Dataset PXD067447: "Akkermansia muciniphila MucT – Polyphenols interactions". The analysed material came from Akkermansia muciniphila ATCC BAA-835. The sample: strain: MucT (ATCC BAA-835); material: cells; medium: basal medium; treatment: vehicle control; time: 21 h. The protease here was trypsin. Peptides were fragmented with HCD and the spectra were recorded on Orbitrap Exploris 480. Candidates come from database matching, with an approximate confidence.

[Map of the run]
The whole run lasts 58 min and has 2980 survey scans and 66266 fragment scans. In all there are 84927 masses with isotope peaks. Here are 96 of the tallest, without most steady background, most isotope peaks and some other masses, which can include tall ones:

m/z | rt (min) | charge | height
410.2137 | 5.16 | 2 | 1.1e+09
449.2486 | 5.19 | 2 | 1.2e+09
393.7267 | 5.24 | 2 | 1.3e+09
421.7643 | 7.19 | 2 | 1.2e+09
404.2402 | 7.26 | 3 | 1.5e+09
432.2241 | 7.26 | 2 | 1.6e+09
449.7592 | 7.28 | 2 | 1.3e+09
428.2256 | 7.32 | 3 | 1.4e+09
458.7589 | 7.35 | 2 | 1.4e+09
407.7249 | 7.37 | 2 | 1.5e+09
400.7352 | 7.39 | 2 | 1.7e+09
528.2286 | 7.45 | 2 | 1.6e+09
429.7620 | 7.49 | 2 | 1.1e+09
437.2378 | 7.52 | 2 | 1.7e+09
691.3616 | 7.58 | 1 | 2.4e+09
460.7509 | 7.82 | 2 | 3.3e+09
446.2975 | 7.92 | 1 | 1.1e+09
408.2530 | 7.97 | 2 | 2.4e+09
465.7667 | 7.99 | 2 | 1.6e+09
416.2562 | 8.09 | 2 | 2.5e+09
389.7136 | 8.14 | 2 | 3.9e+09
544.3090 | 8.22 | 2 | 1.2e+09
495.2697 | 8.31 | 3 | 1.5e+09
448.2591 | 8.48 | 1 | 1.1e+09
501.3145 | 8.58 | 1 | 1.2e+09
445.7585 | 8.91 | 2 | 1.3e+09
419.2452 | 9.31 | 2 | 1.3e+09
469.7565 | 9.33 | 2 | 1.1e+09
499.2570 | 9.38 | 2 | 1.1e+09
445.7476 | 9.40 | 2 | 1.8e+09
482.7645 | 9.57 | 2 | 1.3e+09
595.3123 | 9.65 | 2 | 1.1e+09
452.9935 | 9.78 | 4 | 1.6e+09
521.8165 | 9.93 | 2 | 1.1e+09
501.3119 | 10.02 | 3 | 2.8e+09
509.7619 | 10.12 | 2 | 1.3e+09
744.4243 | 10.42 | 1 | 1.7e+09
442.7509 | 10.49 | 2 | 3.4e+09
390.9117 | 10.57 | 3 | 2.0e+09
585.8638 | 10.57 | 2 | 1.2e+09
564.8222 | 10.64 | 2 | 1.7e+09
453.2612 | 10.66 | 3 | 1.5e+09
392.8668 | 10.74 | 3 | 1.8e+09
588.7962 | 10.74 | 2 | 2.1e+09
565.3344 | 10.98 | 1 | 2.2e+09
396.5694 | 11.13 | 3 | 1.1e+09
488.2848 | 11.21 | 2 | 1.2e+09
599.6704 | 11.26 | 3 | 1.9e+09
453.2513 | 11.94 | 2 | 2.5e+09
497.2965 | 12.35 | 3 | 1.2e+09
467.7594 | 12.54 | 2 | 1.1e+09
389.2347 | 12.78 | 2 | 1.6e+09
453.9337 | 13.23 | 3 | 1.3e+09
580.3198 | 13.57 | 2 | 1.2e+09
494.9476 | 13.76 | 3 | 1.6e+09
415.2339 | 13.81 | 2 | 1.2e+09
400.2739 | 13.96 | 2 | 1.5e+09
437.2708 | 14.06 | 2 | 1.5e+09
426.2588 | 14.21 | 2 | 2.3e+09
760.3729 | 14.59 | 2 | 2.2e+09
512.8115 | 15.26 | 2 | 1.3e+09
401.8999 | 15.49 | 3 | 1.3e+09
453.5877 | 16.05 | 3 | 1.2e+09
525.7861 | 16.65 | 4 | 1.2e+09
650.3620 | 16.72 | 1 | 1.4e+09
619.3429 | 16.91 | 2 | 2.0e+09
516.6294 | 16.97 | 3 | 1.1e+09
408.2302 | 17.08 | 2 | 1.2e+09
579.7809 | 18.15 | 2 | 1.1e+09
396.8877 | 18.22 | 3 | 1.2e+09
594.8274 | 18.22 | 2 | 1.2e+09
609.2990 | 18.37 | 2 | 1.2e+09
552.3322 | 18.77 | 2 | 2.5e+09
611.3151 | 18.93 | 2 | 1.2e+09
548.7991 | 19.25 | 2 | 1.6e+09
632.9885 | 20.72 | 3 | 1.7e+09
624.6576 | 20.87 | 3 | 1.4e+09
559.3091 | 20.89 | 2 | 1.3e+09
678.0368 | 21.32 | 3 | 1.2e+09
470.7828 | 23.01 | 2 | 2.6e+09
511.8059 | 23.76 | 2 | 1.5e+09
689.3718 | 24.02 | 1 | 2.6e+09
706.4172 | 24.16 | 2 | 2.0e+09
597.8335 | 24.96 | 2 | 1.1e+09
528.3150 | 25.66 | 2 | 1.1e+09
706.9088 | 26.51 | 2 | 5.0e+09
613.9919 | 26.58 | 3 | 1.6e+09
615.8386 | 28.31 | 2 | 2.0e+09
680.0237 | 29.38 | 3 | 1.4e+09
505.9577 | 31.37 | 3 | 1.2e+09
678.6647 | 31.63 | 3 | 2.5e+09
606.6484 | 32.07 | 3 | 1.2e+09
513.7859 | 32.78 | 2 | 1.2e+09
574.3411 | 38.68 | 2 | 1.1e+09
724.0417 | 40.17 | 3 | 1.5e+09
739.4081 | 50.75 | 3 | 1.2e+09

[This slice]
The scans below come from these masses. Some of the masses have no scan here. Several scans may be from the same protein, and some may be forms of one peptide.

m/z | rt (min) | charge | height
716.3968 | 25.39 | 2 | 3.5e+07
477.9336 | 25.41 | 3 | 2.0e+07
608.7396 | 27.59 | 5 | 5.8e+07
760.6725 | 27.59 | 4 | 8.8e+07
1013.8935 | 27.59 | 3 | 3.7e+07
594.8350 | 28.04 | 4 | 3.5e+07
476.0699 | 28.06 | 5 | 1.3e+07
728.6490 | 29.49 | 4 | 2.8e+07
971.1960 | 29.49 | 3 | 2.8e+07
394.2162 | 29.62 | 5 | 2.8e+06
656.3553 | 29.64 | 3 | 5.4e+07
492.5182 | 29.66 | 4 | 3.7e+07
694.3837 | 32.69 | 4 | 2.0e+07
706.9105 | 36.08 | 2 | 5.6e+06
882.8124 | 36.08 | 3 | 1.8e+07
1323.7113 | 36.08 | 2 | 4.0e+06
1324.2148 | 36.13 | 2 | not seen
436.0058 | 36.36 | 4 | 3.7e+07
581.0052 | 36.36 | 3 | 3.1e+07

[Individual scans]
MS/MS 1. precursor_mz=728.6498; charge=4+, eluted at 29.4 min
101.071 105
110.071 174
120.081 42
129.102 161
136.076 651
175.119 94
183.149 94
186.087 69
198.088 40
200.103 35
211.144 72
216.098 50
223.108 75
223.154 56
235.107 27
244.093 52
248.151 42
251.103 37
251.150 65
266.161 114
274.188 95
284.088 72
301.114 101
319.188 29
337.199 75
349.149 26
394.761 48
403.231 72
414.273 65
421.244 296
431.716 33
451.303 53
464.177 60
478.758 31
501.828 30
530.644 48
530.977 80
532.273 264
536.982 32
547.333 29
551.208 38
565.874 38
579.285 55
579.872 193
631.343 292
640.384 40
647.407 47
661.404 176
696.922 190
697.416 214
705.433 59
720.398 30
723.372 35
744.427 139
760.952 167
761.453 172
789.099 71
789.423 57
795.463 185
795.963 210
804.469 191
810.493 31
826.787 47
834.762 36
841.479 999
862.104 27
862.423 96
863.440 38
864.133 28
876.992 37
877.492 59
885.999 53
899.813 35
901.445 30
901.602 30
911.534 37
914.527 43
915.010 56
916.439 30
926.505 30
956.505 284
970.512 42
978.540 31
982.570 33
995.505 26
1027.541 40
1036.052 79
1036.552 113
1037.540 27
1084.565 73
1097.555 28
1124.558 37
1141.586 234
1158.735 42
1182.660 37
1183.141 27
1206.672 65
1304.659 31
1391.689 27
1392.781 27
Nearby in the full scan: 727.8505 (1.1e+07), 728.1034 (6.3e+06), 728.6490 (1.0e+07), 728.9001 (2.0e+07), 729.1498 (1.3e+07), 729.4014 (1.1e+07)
Interpretation: HKAPIKLITGVYAQSYGQDPLVEEVR
Estimated confidence: 0.99
From: methylmalonyl-CoA mutase (Amuc_1983, B2UNS8)
Assignments: y1 175.119; y2 274.188; y3 403.231; y4 532.273; y5 631.343; y6 744.427; y7 841.479; y7++ 421.244; y8 956.505; y8++ 478.758; y9 1084.565; y10 1141.586; y11 1304.659; y12 1391.689; y22+++ 826.787; b2 266.161; b3 337.199; b5 547.333; b7++ 394.761; b8 901.602; b8++ 451.303; b9++ 501.828; b11 1158.735; b11++ 579.872; b12++ 661.404; b13++ 696.922; b14++ 760.952; b15++ 804.469; b16++ 885.999; b18++ 978.540; b19++ 1036.052; y10-NH3 1124.558; b2-H2O 248.151; b3-H2O 319.188; b15-H2O++ 795.463; b15-NH3++ 795.963; b16-H2O++ 876.992; b16-NH3++ 877.492; b19-NH3++ 1027.541; int PI-CO 183.149; int GQ 186.087; int QS-H2O 198.088; int AQ 200.103; int PI 211.144; int QS 216.098; int SY-CO 223.108; int YA 235.107; int QD 244.093; int SY 251.103; int GQD 301.114; int YGQ 349.149; int YGQD 464.177; imm. Q 101.071; imm. H 110.071; imm. Y 136.076; b14++ M+1 761.453; b19++ M+1 1036.552

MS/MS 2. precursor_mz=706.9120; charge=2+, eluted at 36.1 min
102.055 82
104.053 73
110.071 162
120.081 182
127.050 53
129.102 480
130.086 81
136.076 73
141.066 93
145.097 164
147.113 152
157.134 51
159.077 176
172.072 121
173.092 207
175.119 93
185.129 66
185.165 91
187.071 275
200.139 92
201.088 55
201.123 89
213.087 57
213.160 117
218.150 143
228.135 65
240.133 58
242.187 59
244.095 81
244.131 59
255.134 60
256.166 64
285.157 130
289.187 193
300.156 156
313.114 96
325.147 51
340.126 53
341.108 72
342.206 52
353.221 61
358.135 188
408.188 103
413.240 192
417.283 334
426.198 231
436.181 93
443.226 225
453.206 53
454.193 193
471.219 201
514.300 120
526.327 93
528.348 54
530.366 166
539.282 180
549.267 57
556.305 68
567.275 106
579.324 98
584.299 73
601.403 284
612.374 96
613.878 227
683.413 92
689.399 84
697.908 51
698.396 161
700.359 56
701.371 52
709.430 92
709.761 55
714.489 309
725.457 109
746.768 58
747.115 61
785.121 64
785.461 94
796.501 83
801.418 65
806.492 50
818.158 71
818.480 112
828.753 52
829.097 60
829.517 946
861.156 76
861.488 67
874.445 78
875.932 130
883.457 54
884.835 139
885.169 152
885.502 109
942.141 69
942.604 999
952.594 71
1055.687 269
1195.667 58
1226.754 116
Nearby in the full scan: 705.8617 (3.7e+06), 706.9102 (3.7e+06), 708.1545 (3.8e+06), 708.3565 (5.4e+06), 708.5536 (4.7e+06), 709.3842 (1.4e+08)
Interpretation: GEGNLLDLAIKAAK
Estimated confidence: 0.99
From: methylmalonyl-CoA mutase (Amuc_1983, B2UNS8)
Assignments: y1 147.113; y2 218.150; y3 289.187; y4 417.283; y5 530.366; y6 601.403; y7 714.489; y8 829.517; y9 942.604; y10 1055.687; y10++ 528.348; y12 1226.754; y12++ 613.878; b2 187.071; b3 244.095; b4 358.135; b5 471.219; b6 584.299; b9 883.457; b12 1195.667; y1-H2O 129.102; y1-NH3 130.086; y2-H2O 200.139; y2-NH3 201.123; b4-H2O 340.126; b4-NH3 341.108; b5-H2O 453.206; b5-NH3 454.193; b6-NH3 567.275; a2 159.077; a5 443.226; p-H2O++ 697.908; p-NH3++ 698.396; int LA-CO 157.134; int GN 172.072; int LA 185.129; int NL 228.135; int IK 242.187; int GNL 285.157; int DLA 300.156; int LDLA 413.240; imm. E 102.055

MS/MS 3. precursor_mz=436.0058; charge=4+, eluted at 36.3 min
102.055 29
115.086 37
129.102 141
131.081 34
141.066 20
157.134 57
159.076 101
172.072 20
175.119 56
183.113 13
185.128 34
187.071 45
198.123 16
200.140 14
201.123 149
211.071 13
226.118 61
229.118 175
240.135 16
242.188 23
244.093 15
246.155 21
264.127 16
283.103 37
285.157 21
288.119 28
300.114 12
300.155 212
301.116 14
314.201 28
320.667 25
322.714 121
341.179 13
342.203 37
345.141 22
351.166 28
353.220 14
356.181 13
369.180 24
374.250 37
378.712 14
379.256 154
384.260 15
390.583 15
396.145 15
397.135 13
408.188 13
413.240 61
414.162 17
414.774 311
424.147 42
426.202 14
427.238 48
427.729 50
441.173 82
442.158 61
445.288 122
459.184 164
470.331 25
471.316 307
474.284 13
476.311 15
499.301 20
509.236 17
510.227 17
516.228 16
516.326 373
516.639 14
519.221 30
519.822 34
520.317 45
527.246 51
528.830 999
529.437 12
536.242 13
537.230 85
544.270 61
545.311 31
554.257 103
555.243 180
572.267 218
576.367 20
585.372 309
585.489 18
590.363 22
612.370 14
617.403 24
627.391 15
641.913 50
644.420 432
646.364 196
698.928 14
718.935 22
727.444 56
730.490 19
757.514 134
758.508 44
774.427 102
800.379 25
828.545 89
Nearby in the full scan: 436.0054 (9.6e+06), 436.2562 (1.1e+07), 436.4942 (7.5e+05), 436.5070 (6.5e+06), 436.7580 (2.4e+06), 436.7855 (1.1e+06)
Interpretation: TGEGNLLDLAIKAAKAR
Estimated confidence: 0.99
From: methylmalonyl-CoA mutase (Amuc_1983, B2UNS8)
Assignments: y1 175.119; y2 246.155; y3 374.250; y4 445.288; y5 516.326; y6 644.420; y6++ 322.714; y7++ 379.256; y8 828.545; y8++ 414.774; y9++ 471.316; y10++ 528.830; y11++ 585.372; y11+++ 390.583; y12++ 641.913; y13++ 698.928; y14++ 727.444; b2 159.076; b3 288.119; b4 345.141; b5 459.184; b6 572.267; b8 800.379; y5-NH3 499.301; y6-NH3 627.391; y6-NH3++ 314.201; y10-H2O++ 519.822; y10-NH3++ 520.317; y11-H2O++ 576.367; y14-NH3++ 718.935; b2-H2O 141.066; b5-H2O 441.173; b5-NH3 442.158; b6-H2O 554.257; b6-NH3 555.243; a2 131.081; a6 544.270; int LA-CO 157.134; int GN 172.072; int LA 185.128; int GE 187.071; int KA 200.140; int LD-CO 201.123; int LD 229.118; int IK 242.188; int GEG 244.093; int EGN-H2O 283.103; int GNL 285.157; int DLA 300.155; int EGN 301.116; int LLD 342.203; int AIKA 384.260; int LDLA 413.240; imm. E 102.055

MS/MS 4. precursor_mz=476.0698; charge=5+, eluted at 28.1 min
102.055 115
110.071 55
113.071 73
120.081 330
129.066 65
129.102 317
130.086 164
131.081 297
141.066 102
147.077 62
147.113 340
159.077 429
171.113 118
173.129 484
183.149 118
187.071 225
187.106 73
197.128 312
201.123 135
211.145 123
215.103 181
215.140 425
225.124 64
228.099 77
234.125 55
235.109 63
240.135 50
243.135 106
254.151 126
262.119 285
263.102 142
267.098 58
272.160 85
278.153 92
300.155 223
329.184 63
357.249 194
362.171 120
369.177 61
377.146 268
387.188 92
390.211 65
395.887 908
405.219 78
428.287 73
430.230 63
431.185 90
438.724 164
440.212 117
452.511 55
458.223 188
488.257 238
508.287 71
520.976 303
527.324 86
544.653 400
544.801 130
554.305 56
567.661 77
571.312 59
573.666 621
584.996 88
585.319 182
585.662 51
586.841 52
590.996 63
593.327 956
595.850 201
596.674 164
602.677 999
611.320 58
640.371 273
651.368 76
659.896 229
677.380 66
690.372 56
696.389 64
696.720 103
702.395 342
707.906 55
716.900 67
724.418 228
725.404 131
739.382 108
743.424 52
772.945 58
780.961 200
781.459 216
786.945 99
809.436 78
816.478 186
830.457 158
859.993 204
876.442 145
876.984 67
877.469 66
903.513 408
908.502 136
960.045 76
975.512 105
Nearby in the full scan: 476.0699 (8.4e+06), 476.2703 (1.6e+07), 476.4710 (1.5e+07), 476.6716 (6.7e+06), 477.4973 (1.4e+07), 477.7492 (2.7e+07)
Interpretation: ASLGEISSALEKHFGRHKAPIK
Estimated confidence: 0.99
From: methylmalonyl-CoA mutase (Amuc_1983, B2UNS8)
Assignments: y1 147.113; y3 357.249; y4 428.287; y9++ 527.324; y10++ 595.850; y11++ 659.896; y12++ 724.418; y13++ 780.961; y13+++ 520.976; y14++ 816.478; y14+++ 544.653; y15++ 859.993; y15+++ 573.666; y16++ 903.513; y16+++ 602.677; y17++ 960.045; y17+++ 640.371; y19+++ 702.395; b2 159.077; b3 272.160; b4 329.184; b5 458.223; b6 571.312; y1-H2O 129.102; y1-NH3 130.086; b2-H2O 141.066; b3-H2O 254.151; b5-H2O 440.212; a2 131.081; a5 430.230; int LG 171.113; int SL-CO 173.129; int PI-CO 183.149; int GE 187.071; int SL 201.123; int PI 211.145; int LGE 300.155; int SLGE 387.188; int LEKH 508.287; imm. E 102.055; imm. H 110.071; imm. F 120.081; y13++ M+1 781.459
Another precursor seems to contribute: ELPLVHQYAVMK (3+, m/z 476.60): b2 243.135; y2 278.153; y5 611.320; y6 739.382; y7 876.442; y8 975.512

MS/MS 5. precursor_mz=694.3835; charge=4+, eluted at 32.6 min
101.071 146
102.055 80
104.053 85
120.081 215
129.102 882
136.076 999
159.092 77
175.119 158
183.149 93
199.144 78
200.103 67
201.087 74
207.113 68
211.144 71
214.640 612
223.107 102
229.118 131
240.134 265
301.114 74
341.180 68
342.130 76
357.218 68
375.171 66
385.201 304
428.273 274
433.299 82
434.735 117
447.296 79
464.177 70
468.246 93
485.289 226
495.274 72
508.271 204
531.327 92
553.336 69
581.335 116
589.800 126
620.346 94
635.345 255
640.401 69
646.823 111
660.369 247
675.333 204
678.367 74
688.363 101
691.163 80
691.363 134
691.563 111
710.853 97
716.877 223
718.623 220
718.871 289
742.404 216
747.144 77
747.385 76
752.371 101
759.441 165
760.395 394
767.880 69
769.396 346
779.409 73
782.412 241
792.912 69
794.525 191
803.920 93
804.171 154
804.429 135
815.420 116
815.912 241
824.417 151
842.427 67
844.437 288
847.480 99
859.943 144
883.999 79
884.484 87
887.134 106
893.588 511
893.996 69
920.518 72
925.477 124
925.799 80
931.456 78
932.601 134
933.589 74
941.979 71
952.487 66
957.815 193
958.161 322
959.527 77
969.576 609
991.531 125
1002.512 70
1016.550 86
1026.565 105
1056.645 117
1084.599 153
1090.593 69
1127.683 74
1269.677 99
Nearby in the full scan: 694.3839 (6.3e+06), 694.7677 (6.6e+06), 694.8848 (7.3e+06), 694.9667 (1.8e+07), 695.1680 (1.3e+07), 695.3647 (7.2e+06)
Interpretation: APIKLITGVYAQSYGQDPLVEEVRK
Estimated confidence: 0.99
From: methylmalonyl-CoA mutase (Amuc_1983, B2UNS8)
Assignments: y4 531.327; y5 660.369; y6 759.441; y8 969.576; y8++ 485.289; y9 1084.599; y11 1269.677; y11++ 635.345; y12++ 716.877; y13++ 760.395; y14++ 824.417; y15++ 859.943; b8 794.525; b9 893.588; b9++ 447.296; b10 1056.645; b11 1127.683; y1-H2O 129.102; y6-NH3 742.404; y14-H2O++ 815.420; y14-NH3++ 815.912; int GQD 301.114; int YGQD 464.177; imm. Q 101.071; imm. E 102.055; imm. Y 136.076

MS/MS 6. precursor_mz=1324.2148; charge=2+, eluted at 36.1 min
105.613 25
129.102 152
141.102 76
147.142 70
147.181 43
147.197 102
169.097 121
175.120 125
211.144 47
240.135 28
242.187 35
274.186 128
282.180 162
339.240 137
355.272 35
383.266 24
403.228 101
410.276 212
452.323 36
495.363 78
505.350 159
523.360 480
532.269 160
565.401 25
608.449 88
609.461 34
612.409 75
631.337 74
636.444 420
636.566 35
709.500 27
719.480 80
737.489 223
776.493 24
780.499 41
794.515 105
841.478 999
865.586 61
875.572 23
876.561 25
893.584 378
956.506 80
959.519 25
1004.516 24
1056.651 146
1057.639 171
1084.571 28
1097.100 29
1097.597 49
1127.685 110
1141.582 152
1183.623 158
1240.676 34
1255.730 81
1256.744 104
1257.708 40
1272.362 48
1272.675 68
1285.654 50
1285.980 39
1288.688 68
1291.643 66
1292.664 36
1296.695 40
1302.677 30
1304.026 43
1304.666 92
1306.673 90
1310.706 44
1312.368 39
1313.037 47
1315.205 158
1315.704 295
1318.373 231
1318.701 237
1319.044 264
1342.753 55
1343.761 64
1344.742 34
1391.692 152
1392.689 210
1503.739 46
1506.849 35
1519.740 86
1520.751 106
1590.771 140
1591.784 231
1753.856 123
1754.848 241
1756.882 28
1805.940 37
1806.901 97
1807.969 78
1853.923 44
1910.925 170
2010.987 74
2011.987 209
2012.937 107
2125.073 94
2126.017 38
Relative to scan 5, the neutral mass is about 127.09 Da lighter. The peaks in common include scan 5's b8, b9, b10 and b11.
Interpretation: APIKLITGVYAQ[+0.9840]SYGQDPLVEEVR
Estimated confidence: 0.85
From: methylmalonyl-CoA mutase (Amuc_1983, B2UNS8)
Assignments: y1 175.120; y2 274.186; y3 403.228; y4 532.269; y5 631.337; y7 841.478; y8 956.506; y9 1084.571; y10 1141.582; y11 1304.666; y12 1391.692; y13 1520.751; y14 1591.784; y15 1754.848; y16 1853.923; y17 1910.925; y18 2011.987; y19 2125.073; y21++ 1183.623; y23++ 1288.688; b2 169.097; b3 282.180; b4 410.276; b5 523.360; b6 636.444; b7 737.489; b8 794.515; b9 893.584; b10 1056.651; b11 1127.685; b12 1256.744; b13 1343.761; b14 1506.849; b17 1806.901; b5-H2O 505.350; b7-H2O 719.480; b8-H2O 776.493; b9-H2O 875.572; b9-NH3 876.561; a2 141.102; a6 608.449; a7 709.500; a9 865.586; p-H2O++ 1315.205; p-NH3++ 1315.704; int PI 211.144; int IK 242.187; int PIK 339.240; int IKL 355.272; int PIKL 452.323; y12 M+1 1392.689

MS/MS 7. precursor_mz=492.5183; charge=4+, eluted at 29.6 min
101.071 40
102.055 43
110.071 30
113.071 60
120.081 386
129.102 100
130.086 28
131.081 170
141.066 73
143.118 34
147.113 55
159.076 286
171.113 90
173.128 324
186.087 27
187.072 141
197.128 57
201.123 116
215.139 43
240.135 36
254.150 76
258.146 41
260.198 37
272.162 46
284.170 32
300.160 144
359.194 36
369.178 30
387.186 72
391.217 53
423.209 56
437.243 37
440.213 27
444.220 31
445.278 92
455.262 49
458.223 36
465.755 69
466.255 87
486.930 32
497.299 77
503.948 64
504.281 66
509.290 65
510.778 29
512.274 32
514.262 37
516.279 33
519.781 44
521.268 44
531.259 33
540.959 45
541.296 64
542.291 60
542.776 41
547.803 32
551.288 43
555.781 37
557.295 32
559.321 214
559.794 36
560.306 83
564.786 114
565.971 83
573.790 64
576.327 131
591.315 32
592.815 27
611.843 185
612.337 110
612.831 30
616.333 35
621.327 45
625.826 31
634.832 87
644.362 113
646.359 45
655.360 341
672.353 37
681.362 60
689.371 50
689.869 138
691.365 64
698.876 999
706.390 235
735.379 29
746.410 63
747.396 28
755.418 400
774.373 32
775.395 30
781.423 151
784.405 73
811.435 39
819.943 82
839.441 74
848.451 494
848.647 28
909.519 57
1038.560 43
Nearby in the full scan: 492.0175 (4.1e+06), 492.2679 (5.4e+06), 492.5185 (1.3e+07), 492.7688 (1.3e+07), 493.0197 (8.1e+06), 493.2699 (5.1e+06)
Against scan 4, the neutral mass is about 409.27 Da lighter. Recurring here: scan 4's b2, b3, b5 and y1. Moved by the same mass, divided by the ion's charge: scan 4's y10++ to 391.217 (y6++ here), y11++ to 455.262 (y7++ here), y12++ to 519.781 (y8++ here), y13++ to 576.327 (y9++ here), y14++ to 611.843 (y10++ here).
Interpretation: ASLGEISSALEKHFGRHK
Estimated confidence: 0.99
From: methylmalonyl-CoA mutase (Amuc_1983, B2UNS8)
Assignments: y1 147.113; y2 284.170; y4 497.299; y5 644.362; y6 781.423; y6++ 391.217; y7 909.519; y7++ 455.262; y8 1038.560; y8++ 519.781; y9++ 576.327; y10++ 611.843; y11++ 655.360; y11+++ 437.243; y12++ 698.876; y12+++ 466.255; y13++ 755.418; y13+++ 503.948; y14++ 819.943; y15++ 848.451; y15+++ 565.971; b2 159.076; b3 272.162; b5 458.223; y1-H2O 129.102; y1-NH3 130.086; y8-H2O++ 510.778; y11-H2O++ 646.359; y12-H2O++ 689.869; y13-H2O++ 746.410; y14-NH3++ 811.435; y15-H2O++ 839.441; b2-H2O 141.066; b3-H2O 254.150; b5-H2O 440.213; a2 131.081; int LG-CO 143.118; int LG 171.113; int SL-CO 173.128; int GE 187.072; int SL 201.123; int EK-H2O 240.135; int EK 258.146; int ISSA 359.194; int SLGE 387.186; imm. E 102.055; imm. H 110.071; imm. F 120.081; y13+++ M+1 504.281

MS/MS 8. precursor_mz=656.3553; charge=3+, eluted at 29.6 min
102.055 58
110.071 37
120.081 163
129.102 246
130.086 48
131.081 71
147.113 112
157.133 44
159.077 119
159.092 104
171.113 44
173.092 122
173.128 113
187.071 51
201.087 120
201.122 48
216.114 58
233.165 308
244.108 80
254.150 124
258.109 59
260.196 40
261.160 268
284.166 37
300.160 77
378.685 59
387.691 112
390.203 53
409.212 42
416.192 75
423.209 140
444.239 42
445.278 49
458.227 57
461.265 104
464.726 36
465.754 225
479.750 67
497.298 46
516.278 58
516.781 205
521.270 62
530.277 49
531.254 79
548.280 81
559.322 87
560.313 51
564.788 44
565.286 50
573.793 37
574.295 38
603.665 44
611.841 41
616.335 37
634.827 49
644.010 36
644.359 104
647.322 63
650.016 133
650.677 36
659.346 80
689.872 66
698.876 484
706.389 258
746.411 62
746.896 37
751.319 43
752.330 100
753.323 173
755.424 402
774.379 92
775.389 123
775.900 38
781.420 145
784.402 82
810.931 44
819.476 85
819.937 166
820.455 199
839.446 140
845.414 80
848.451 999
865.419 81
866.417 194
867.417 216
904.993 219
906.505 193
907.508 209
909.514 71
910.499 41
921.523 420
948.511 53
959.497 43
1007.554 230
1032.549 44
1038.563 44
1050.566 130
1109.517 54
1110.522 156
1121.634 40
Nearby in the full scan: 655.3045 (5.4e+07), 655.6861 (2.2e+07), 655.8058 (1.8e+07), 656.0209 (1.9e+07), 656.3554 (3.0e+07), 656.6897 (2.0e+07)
The same neutral mass as scan 7, at another charge and at about the same time. Recurring here: scan 7's y6, y7, y8, y10++, y12++, y13++, y14++ and y15++.
Interpretation: ASLGEISSALEKHFGRHK
Estimated confidence: 0.99
From: methylmalonyl-CoA mutase (Amuc_1983, B2UNS8)
Assignments: y1 147.113; y2 284.166; y4 497.298; y5 644.359; y6 781.420; y7 909.514; y8 1038.563; y10++ 611.841; y12++ 698.876; y13++ 755.424; y14++ 819.937; y15++ 848.451; y16++ 904.993; y16+++ 603.665; y17++ 948.511; b2 159.077; b5 458.227; y1-H2O 129.102; y1-NH3 130.086; y12-H2O++ 689.872; y13-H2O++ 746.411; y13-NH3++ 746.896; y14-H2O++ 810.931; y15-H2O++ 839.446; b3-H2O 254.150; a2 131.081; p-NH3+++ 650.677; imm. E 102.055; imm. H 110.071; imm. F 120.081

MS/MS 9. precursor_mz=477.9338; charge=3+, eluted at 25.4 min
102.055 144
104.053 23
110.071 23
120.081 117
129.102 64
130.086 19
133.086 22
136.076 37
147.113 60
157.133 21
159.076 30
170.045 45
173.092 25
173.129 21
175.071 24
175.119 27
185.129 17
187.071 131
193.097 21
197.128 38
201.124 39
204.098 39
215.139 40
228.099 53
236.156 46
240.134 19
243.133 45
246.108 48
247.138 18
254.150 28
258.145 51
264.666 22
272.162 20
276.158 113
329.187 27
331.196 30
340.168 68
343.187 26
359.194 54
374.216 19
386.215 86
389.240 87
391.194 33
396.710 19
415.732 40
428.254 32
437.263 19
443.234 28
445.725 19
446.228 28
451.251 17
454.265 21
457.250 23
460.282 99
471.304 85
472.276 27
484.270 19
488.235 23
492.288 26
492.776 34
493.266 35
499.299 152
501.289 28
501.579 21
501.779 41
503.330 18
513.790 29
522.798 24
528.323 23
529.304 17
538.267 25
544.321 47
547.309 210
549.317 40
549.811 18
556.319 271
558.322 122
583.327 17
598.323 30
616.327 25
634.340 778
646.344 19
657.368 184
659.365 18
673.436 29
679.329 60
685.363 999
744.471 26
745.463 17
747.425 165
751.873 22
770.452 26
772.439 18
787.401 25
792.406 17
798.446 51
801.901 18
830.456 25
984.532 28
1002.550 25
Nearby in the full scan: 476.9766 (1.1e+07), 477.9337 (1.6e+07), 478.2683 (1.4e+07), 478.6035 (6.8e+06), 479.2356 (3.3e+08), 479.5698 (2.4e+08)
Interpretation: ARASLGEISSALEK
Estimated confidence: 0.99
From: methylmalonyl-CoA mutase (Amuc_1983, B2UNS8)
Assignments: y1 147.113; y2 276.158; y3 389.240; y4 460.282; y5 547.309; y6 634.340; y7 747.425; y7++ 374.216; b4 386.215; b5 499.299; b6 556.319; b7 685.363; b7++ 343.187; b8 798.446; y1-H2O 129.102; y1-NH3 130.086; y2-H2O 258.145; y5-H2O 529.304; y6-H2O 616.327; a5 471.304; a6 528.323; a7 657.368; a8 770.452; int AL-CO 157.133; int AS 159.076; int SL-CO 173.129; int SS 175.071; int AL 185.129; int GE 187.071; int SL 201.124; int EI-CO 215.139; int SSA-H2O 228.099; int EI 243.133; int SSA 246.108; int ASL-H2O 254.150; int ASL 272.162; int ISSA 359.194; imm. E 102.055

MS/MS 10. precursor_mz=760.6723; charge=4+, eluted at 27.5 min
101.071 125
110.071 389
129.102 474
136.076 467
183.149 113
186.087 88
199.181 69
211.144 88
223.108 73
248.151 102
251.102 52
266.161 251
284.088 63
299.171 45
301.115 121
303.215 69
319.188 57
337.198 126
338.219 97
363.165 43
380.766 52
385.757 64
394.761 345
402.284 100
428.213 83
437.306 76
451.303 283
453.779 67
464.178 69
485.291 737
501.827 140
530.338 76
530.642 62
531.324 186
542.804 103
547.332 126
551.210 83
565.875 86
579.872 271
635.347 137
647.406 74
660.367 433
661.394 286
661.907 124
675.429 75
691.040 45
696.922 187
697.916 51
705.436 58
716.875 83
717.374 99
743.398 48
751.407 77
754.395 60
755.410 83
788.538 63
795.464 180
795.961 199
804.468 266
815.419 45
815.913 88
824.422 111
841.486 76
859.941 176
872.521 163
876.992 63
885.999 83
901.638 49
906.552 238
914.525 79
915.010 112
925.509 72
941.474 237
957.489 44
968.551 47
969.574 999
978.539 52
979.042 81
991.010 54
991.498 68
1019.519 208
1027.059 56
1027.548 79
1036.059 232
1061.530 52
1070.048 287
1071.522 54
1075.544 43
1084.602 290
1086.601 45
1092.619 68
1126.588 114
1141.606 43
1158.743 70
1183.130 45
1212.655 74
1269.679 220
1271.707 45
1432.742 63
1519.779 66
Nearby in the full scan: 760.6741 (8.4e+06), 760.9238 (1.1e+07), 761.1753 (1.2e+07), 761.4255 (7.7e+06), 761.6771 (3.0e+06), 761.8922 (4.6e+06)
Against scan 1, this peptide measures about 128.09 Da heavier. Shared peaks include scan 1's b9++, b11, b11++, b13++, b15++, b16++, b18++ and b19++. Shifted by that mass: scan 1's y1 to 303.215 (y2 here), y2 to 402.284 (y3 here), y3 to 531.324 (y4 here), y4 to 660.367 (y5 here), y6 to 872.521 (y7 here).
Interpretation: HKAPIKLITGVYAQSYGQDPLVEEVRK
Estimated confidence: 0.99
From: methylmalonyl-CoA mutase (Amuc_1983, B2UNS8)
Assignments: y2 303.215; y3 402.284; y4 531.324; y5 660.367; y7 872.521; y8 969.574; y8++ 485.291; y9 1084.602; y9++ 542.804; y10 1212.655; y11 1269.679; y11++ 635.347; y12 1432.742; y12++ 716.875; y13 1519.779; y14++ 824.422; y15++ 859.941; y16++ 941.474; y17++ 991.010; y18++ 1019.519; y19++ 1070.048; y20++ 1126.588; y21++ 1183.130; y25+++ 925.509; b2 266.161; b3 337.198; b5 547.332; b6 675.429; b6++ 338.219; b7++ 394.761; b8++ 451.303; b9++ 501.827; b10++ 530.338; b11 1158.743; b11++ 579.872; b13++ 696.922; b15++ 804.468; b16++ 885.999; b18++ 978.539; b19++ 1036.059; b19+++ 691.040; y1-H2O 129.102; y14-H2O++ 815.419; y14-NH3++ 815.913; y19-NH3++ 1061.530; b2-H2O 248.151; b3-H2O 319.188; b7-H2O++ 385.757; b15-H2O++ 795.464; b15-NH3++ 795.961; b16-H2O++ 876.992; b19-H2O++ 1027.059; b19-NH3++ 1027.548; int PI-CO 183.149; int GQ 186.087; int PI 211.144; int SY-CO 223.108; int SY 251.102; int GQD 301.115; int YAQ 363.165; int YGQD 464.178; imm. Q 101.071; imm. H 110.071; imm. Y 136.076; y12++ M+1 717.374; b18++ M+1 979.042

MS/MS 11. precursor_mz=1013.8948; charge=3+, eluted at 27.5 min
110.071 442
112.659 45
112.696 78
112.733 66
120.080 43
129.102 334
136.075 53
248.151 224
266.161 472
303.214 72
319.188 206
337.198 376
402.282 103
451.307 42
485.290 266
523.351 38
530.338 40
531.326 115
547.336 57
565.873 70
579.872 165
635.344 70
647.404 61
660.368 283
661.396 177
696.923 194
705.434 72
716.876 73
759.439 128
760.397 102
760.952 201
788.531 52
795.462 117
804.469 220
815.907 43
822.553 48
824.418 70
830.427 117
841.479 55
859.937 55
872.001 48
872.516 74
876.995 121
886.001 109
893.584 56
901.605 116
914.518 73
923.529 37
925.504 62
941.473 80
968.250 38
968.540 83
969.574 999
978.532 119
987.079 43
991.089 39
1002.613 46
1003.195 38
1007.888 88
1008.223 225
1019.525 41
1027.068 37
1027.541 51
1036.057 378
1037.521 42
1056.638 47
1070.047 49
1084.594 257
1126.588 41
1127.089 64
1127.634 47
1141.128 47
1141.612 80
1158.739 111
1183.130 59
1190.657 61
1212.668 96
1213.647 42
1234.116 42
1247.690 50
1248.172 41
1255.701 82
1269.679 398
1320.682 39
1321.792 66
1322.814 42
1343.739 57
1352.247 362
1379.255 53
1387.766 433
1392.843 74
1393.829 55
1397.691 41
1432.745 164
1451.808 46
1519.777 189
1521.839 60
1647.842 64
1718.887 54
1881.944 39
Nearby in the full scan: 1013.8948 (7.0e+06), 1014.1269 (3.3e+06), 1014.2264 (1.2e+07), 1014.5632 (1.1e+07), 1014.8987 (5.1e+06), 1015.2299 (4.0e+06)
The same neutral mass as scan 10, in a different charge state and at about the same time. Shared peaks include scan 10's y14++, y15++, y16++, y18++, y19++, y20++, y21++ and y25+++.
Interpretation: HKAPIKLITGVYAQSYGQDPLVEEVRK
Estimated confidence: 0.99
From: methylmalonyl-CoA mutase (Amuc_1983, B2UNS8)
Assignments: y2 303.214; y3 402.282; y4 531.326; y5 660.368; y6 759.439; y7 872.516; y8 969.574; y8++ 485.290; y9 1084.594; y10 1212.668; y11 1269.679; y11++ 635.344; y12 1432.745; y12++ 716.876; y13 1519.777; y13++ 760.397; y14 1647.842; y14++ 824.418; y15 1718.887; y15++ 859.937; y16 1881.944; y16++ 941.473; y18++ 1019.525; y19++ 1070.047; y20++ 1126.588; y21++ 1183.130; y24++ 1352.247; y25++ 1387.766; y25+++ 925.504; y26++ 1451.808; b2 266.161; b3 337.198; b5 547.336; b8 901.605; b8++ 451.307; b10++ 530.338; b11 1158.739; b11++ 579.872; b12 1321.792; b12++ 661.396; b13 1392.843; b13++ 696.923; b14++ 760.952; b15++ 804.469; b16++ 886.001; b17++ 914.518; b18++ 978.532; b19++ 1036.057; b21++ 1141.128; b22++ 1190.657; y1-H2O 129.102; y14-NH3++ 815.907; y24-NH3++ 1343.739; y25-NH3++ 1379.255; b2-H2O 248.151; b3-H2O 319.188; b15-H2O++ 795.462; b16-H2O++ 876.995; b19-NH3++ 1027.541; p-H2O+++ 1007.888; p-NH3+++ 1008.223; imm. H 110.071; imm. Y 136.075; y20++ M+1 1127.089

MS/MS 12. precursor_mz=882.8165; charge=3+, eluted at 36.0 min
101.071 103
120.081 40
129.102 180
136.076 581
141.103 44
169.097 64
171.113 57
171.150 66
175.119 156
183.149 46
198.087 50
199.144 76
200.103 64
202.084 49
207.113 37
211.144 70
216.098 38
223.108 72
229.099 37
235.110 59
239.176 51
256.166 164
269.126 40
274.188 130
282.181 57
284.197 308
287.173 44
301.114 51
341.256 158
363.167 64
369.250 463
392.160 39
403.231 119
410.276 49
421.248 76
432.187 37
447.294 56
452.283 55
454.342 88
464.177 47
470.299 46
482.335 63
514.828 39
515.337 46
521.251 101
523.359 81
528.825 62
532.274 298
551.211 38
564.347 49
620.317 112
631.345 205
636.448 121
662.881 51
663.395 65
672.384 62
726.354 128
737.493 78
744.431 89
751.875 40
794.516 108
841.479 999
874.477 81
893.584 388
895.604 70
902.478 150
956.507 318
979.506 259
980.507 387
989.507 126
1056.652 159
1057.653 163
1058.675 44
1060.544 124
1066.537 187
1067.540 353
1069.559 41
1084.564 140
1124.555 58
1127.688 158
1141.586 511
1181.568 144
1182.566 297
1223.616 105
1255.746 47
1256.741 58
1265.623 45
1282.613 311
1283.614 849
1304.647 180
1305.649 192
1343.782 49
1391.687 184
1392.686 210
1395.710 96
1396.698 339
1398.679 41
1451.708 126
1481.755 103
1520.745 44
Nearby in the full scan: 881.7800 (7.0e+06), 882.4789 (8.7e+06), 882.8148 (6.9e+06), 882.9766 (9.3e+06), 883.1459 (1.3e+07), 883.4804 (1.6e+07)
Compared with scan 6, this peptide measures about 0.99 Da lighter. Shared peaks include scan 6's y4, y5, y7, y8, y9, y10, y11 and y12. Shifted by that mass: that scan's b12 to 1255.746.
Interpretation: APIKLITGVYAQSYGQDPLVEEVR
Estimated confidence: 0.90
From: methylmalonyl-CoA mutase (Amuc_1983, B2UNS8)
Assignments: y1 175.119; y2 274.188; y3 403.231; y4 532.274; y5 631.345; y6 744.431; y7 841.479; y7++ 421.248; y8 956.507; y9 1084.564; y10 1141.586; y11 1304.647; y12 1391.687; b2 169.097; b3 282.181; b4 410.276; b5 523.359; b6 636.448; b7 737.493; b7++ 369.250; b8 794.516; b9 893.584; b9++ 447.294; b10 1056.652; b10++ 528.825; b11 1127.688; b11++ 564.347; b12 1255.746; y9-NH3 1067.540; y10-NH3 1124.555; b13-H2O++ 662.881; a2 141.103; int PI-CO 183.149; int QS-H2O 198.087; int AQ 200.103; int YA-CO 207.113; int PI 211.144; int QS 216.098; int YA 235.110; int GQD 301.114; int YAQ 363.167; int YGQD 464.177; imm. Q 101.071; imm. Y 136.076; b10 M+1 1057.653; b12 M+1 1256.741; y11 M+1 1305.649; y12 M+1 1392.686

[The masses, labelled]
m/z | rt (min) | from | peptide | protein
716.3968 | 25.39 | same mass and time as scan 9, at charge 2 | ARASLGEISSALEK | methylmalonyl-CoA mutase (B2UNS8)
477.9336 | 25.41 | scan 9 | ARASLGEISSALEK | methylmalonyl-CoA mutase (B2UNS8)
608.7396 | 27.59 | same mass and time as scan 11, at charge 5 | HKAPIKLITGVYAQSYGQDPLVEEVRK | methylmalonyl-CoA mutase (B2UNS8)
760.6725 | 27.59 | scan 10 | HKAPIKLITGVYAQSYGQDPLVEEVRK | methylmalonyl-CoA mutase (B2UNS8)
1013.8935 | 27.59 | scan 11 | HKAPIKLITGVYAQSYGQDPLVEEVRK | methylmalonyl-CoA mutase (B2UNS8)
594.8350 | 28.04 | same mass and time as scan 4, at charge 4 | ASLGEISSALEKHFGRHKAPIK | methylmalonyl-CoA mutase (B2UNS8)
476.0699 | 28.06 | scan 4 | ASLGEISSALEKHFGRHKAPIK | methylmalonyl-CoA mutase (B2UNS8)
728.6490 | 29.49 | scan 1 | HKAPIKLITGVYAQSYGQDPLVEEVR | methylmalonyl-CoA mutase (B2UNS8)
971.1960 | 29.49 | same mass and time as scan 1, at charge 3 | HKAPIKLITGVYAQSYGQDPLVEEVR | methylmalonyl-CoA mutase (B2UNS8)
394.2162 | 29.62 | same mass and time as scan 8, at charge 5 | ASLGEISSALEKHFGRHK | methylmalonyl-CoA mutase (B2UNS8)
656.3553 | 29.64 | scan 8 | ASLGEISSALEKHFGRHK | methylmalonyl-CoA mutase (B2UNS8)
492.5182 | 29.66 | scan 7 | ASLGEISSALEKHFGRHK | methylmalonyl-CoA mutase (B2UNS8)
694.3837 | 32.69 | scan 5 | APIKLITGVYAQSYGQDPLVEEVRK | methylmalonyl-CoA mutase (B2UNS8)
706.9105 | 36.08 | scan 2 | GEGNLLDLAIKAAK | methylmalonyl-CoA mutase (B2UNS8)
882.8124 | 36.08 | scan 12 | APIKLITGVYAQSYGQDPLVEEVR | methylmalonyl-CoA mutase (B2UNS8)
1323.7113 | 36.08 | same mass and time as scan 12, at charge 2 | APIKLITGVYAQSYGQDPLVEEVR | methylmalonyl-CoA mutase (B2UNS8)
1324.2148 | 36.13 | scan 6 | APIKLITGVYAQ[+0.9840]SYGQDPLVEEVR | methylmalonyl-CoA mutase (B2UNS8)
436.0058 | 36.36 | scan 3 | TGEGNLLDLAIKAAKAR | methylmalonyl-CoA mutase (B2UNS8)
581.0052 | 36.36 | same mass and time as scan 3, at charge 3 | TGEGNLLDLAIKAAKAR | methylmalonyl-CoA mutase (B2UNS8)

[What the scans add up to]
- Scans 1, 2, 3, 4, 5, 6, 7, 8, 9, 10, 11 and 12: 9 peptides of methylmalonyl-CoA mutase (Amuc_1983, B2UNS8). These scans cover residues 512-571 of its 714 residues.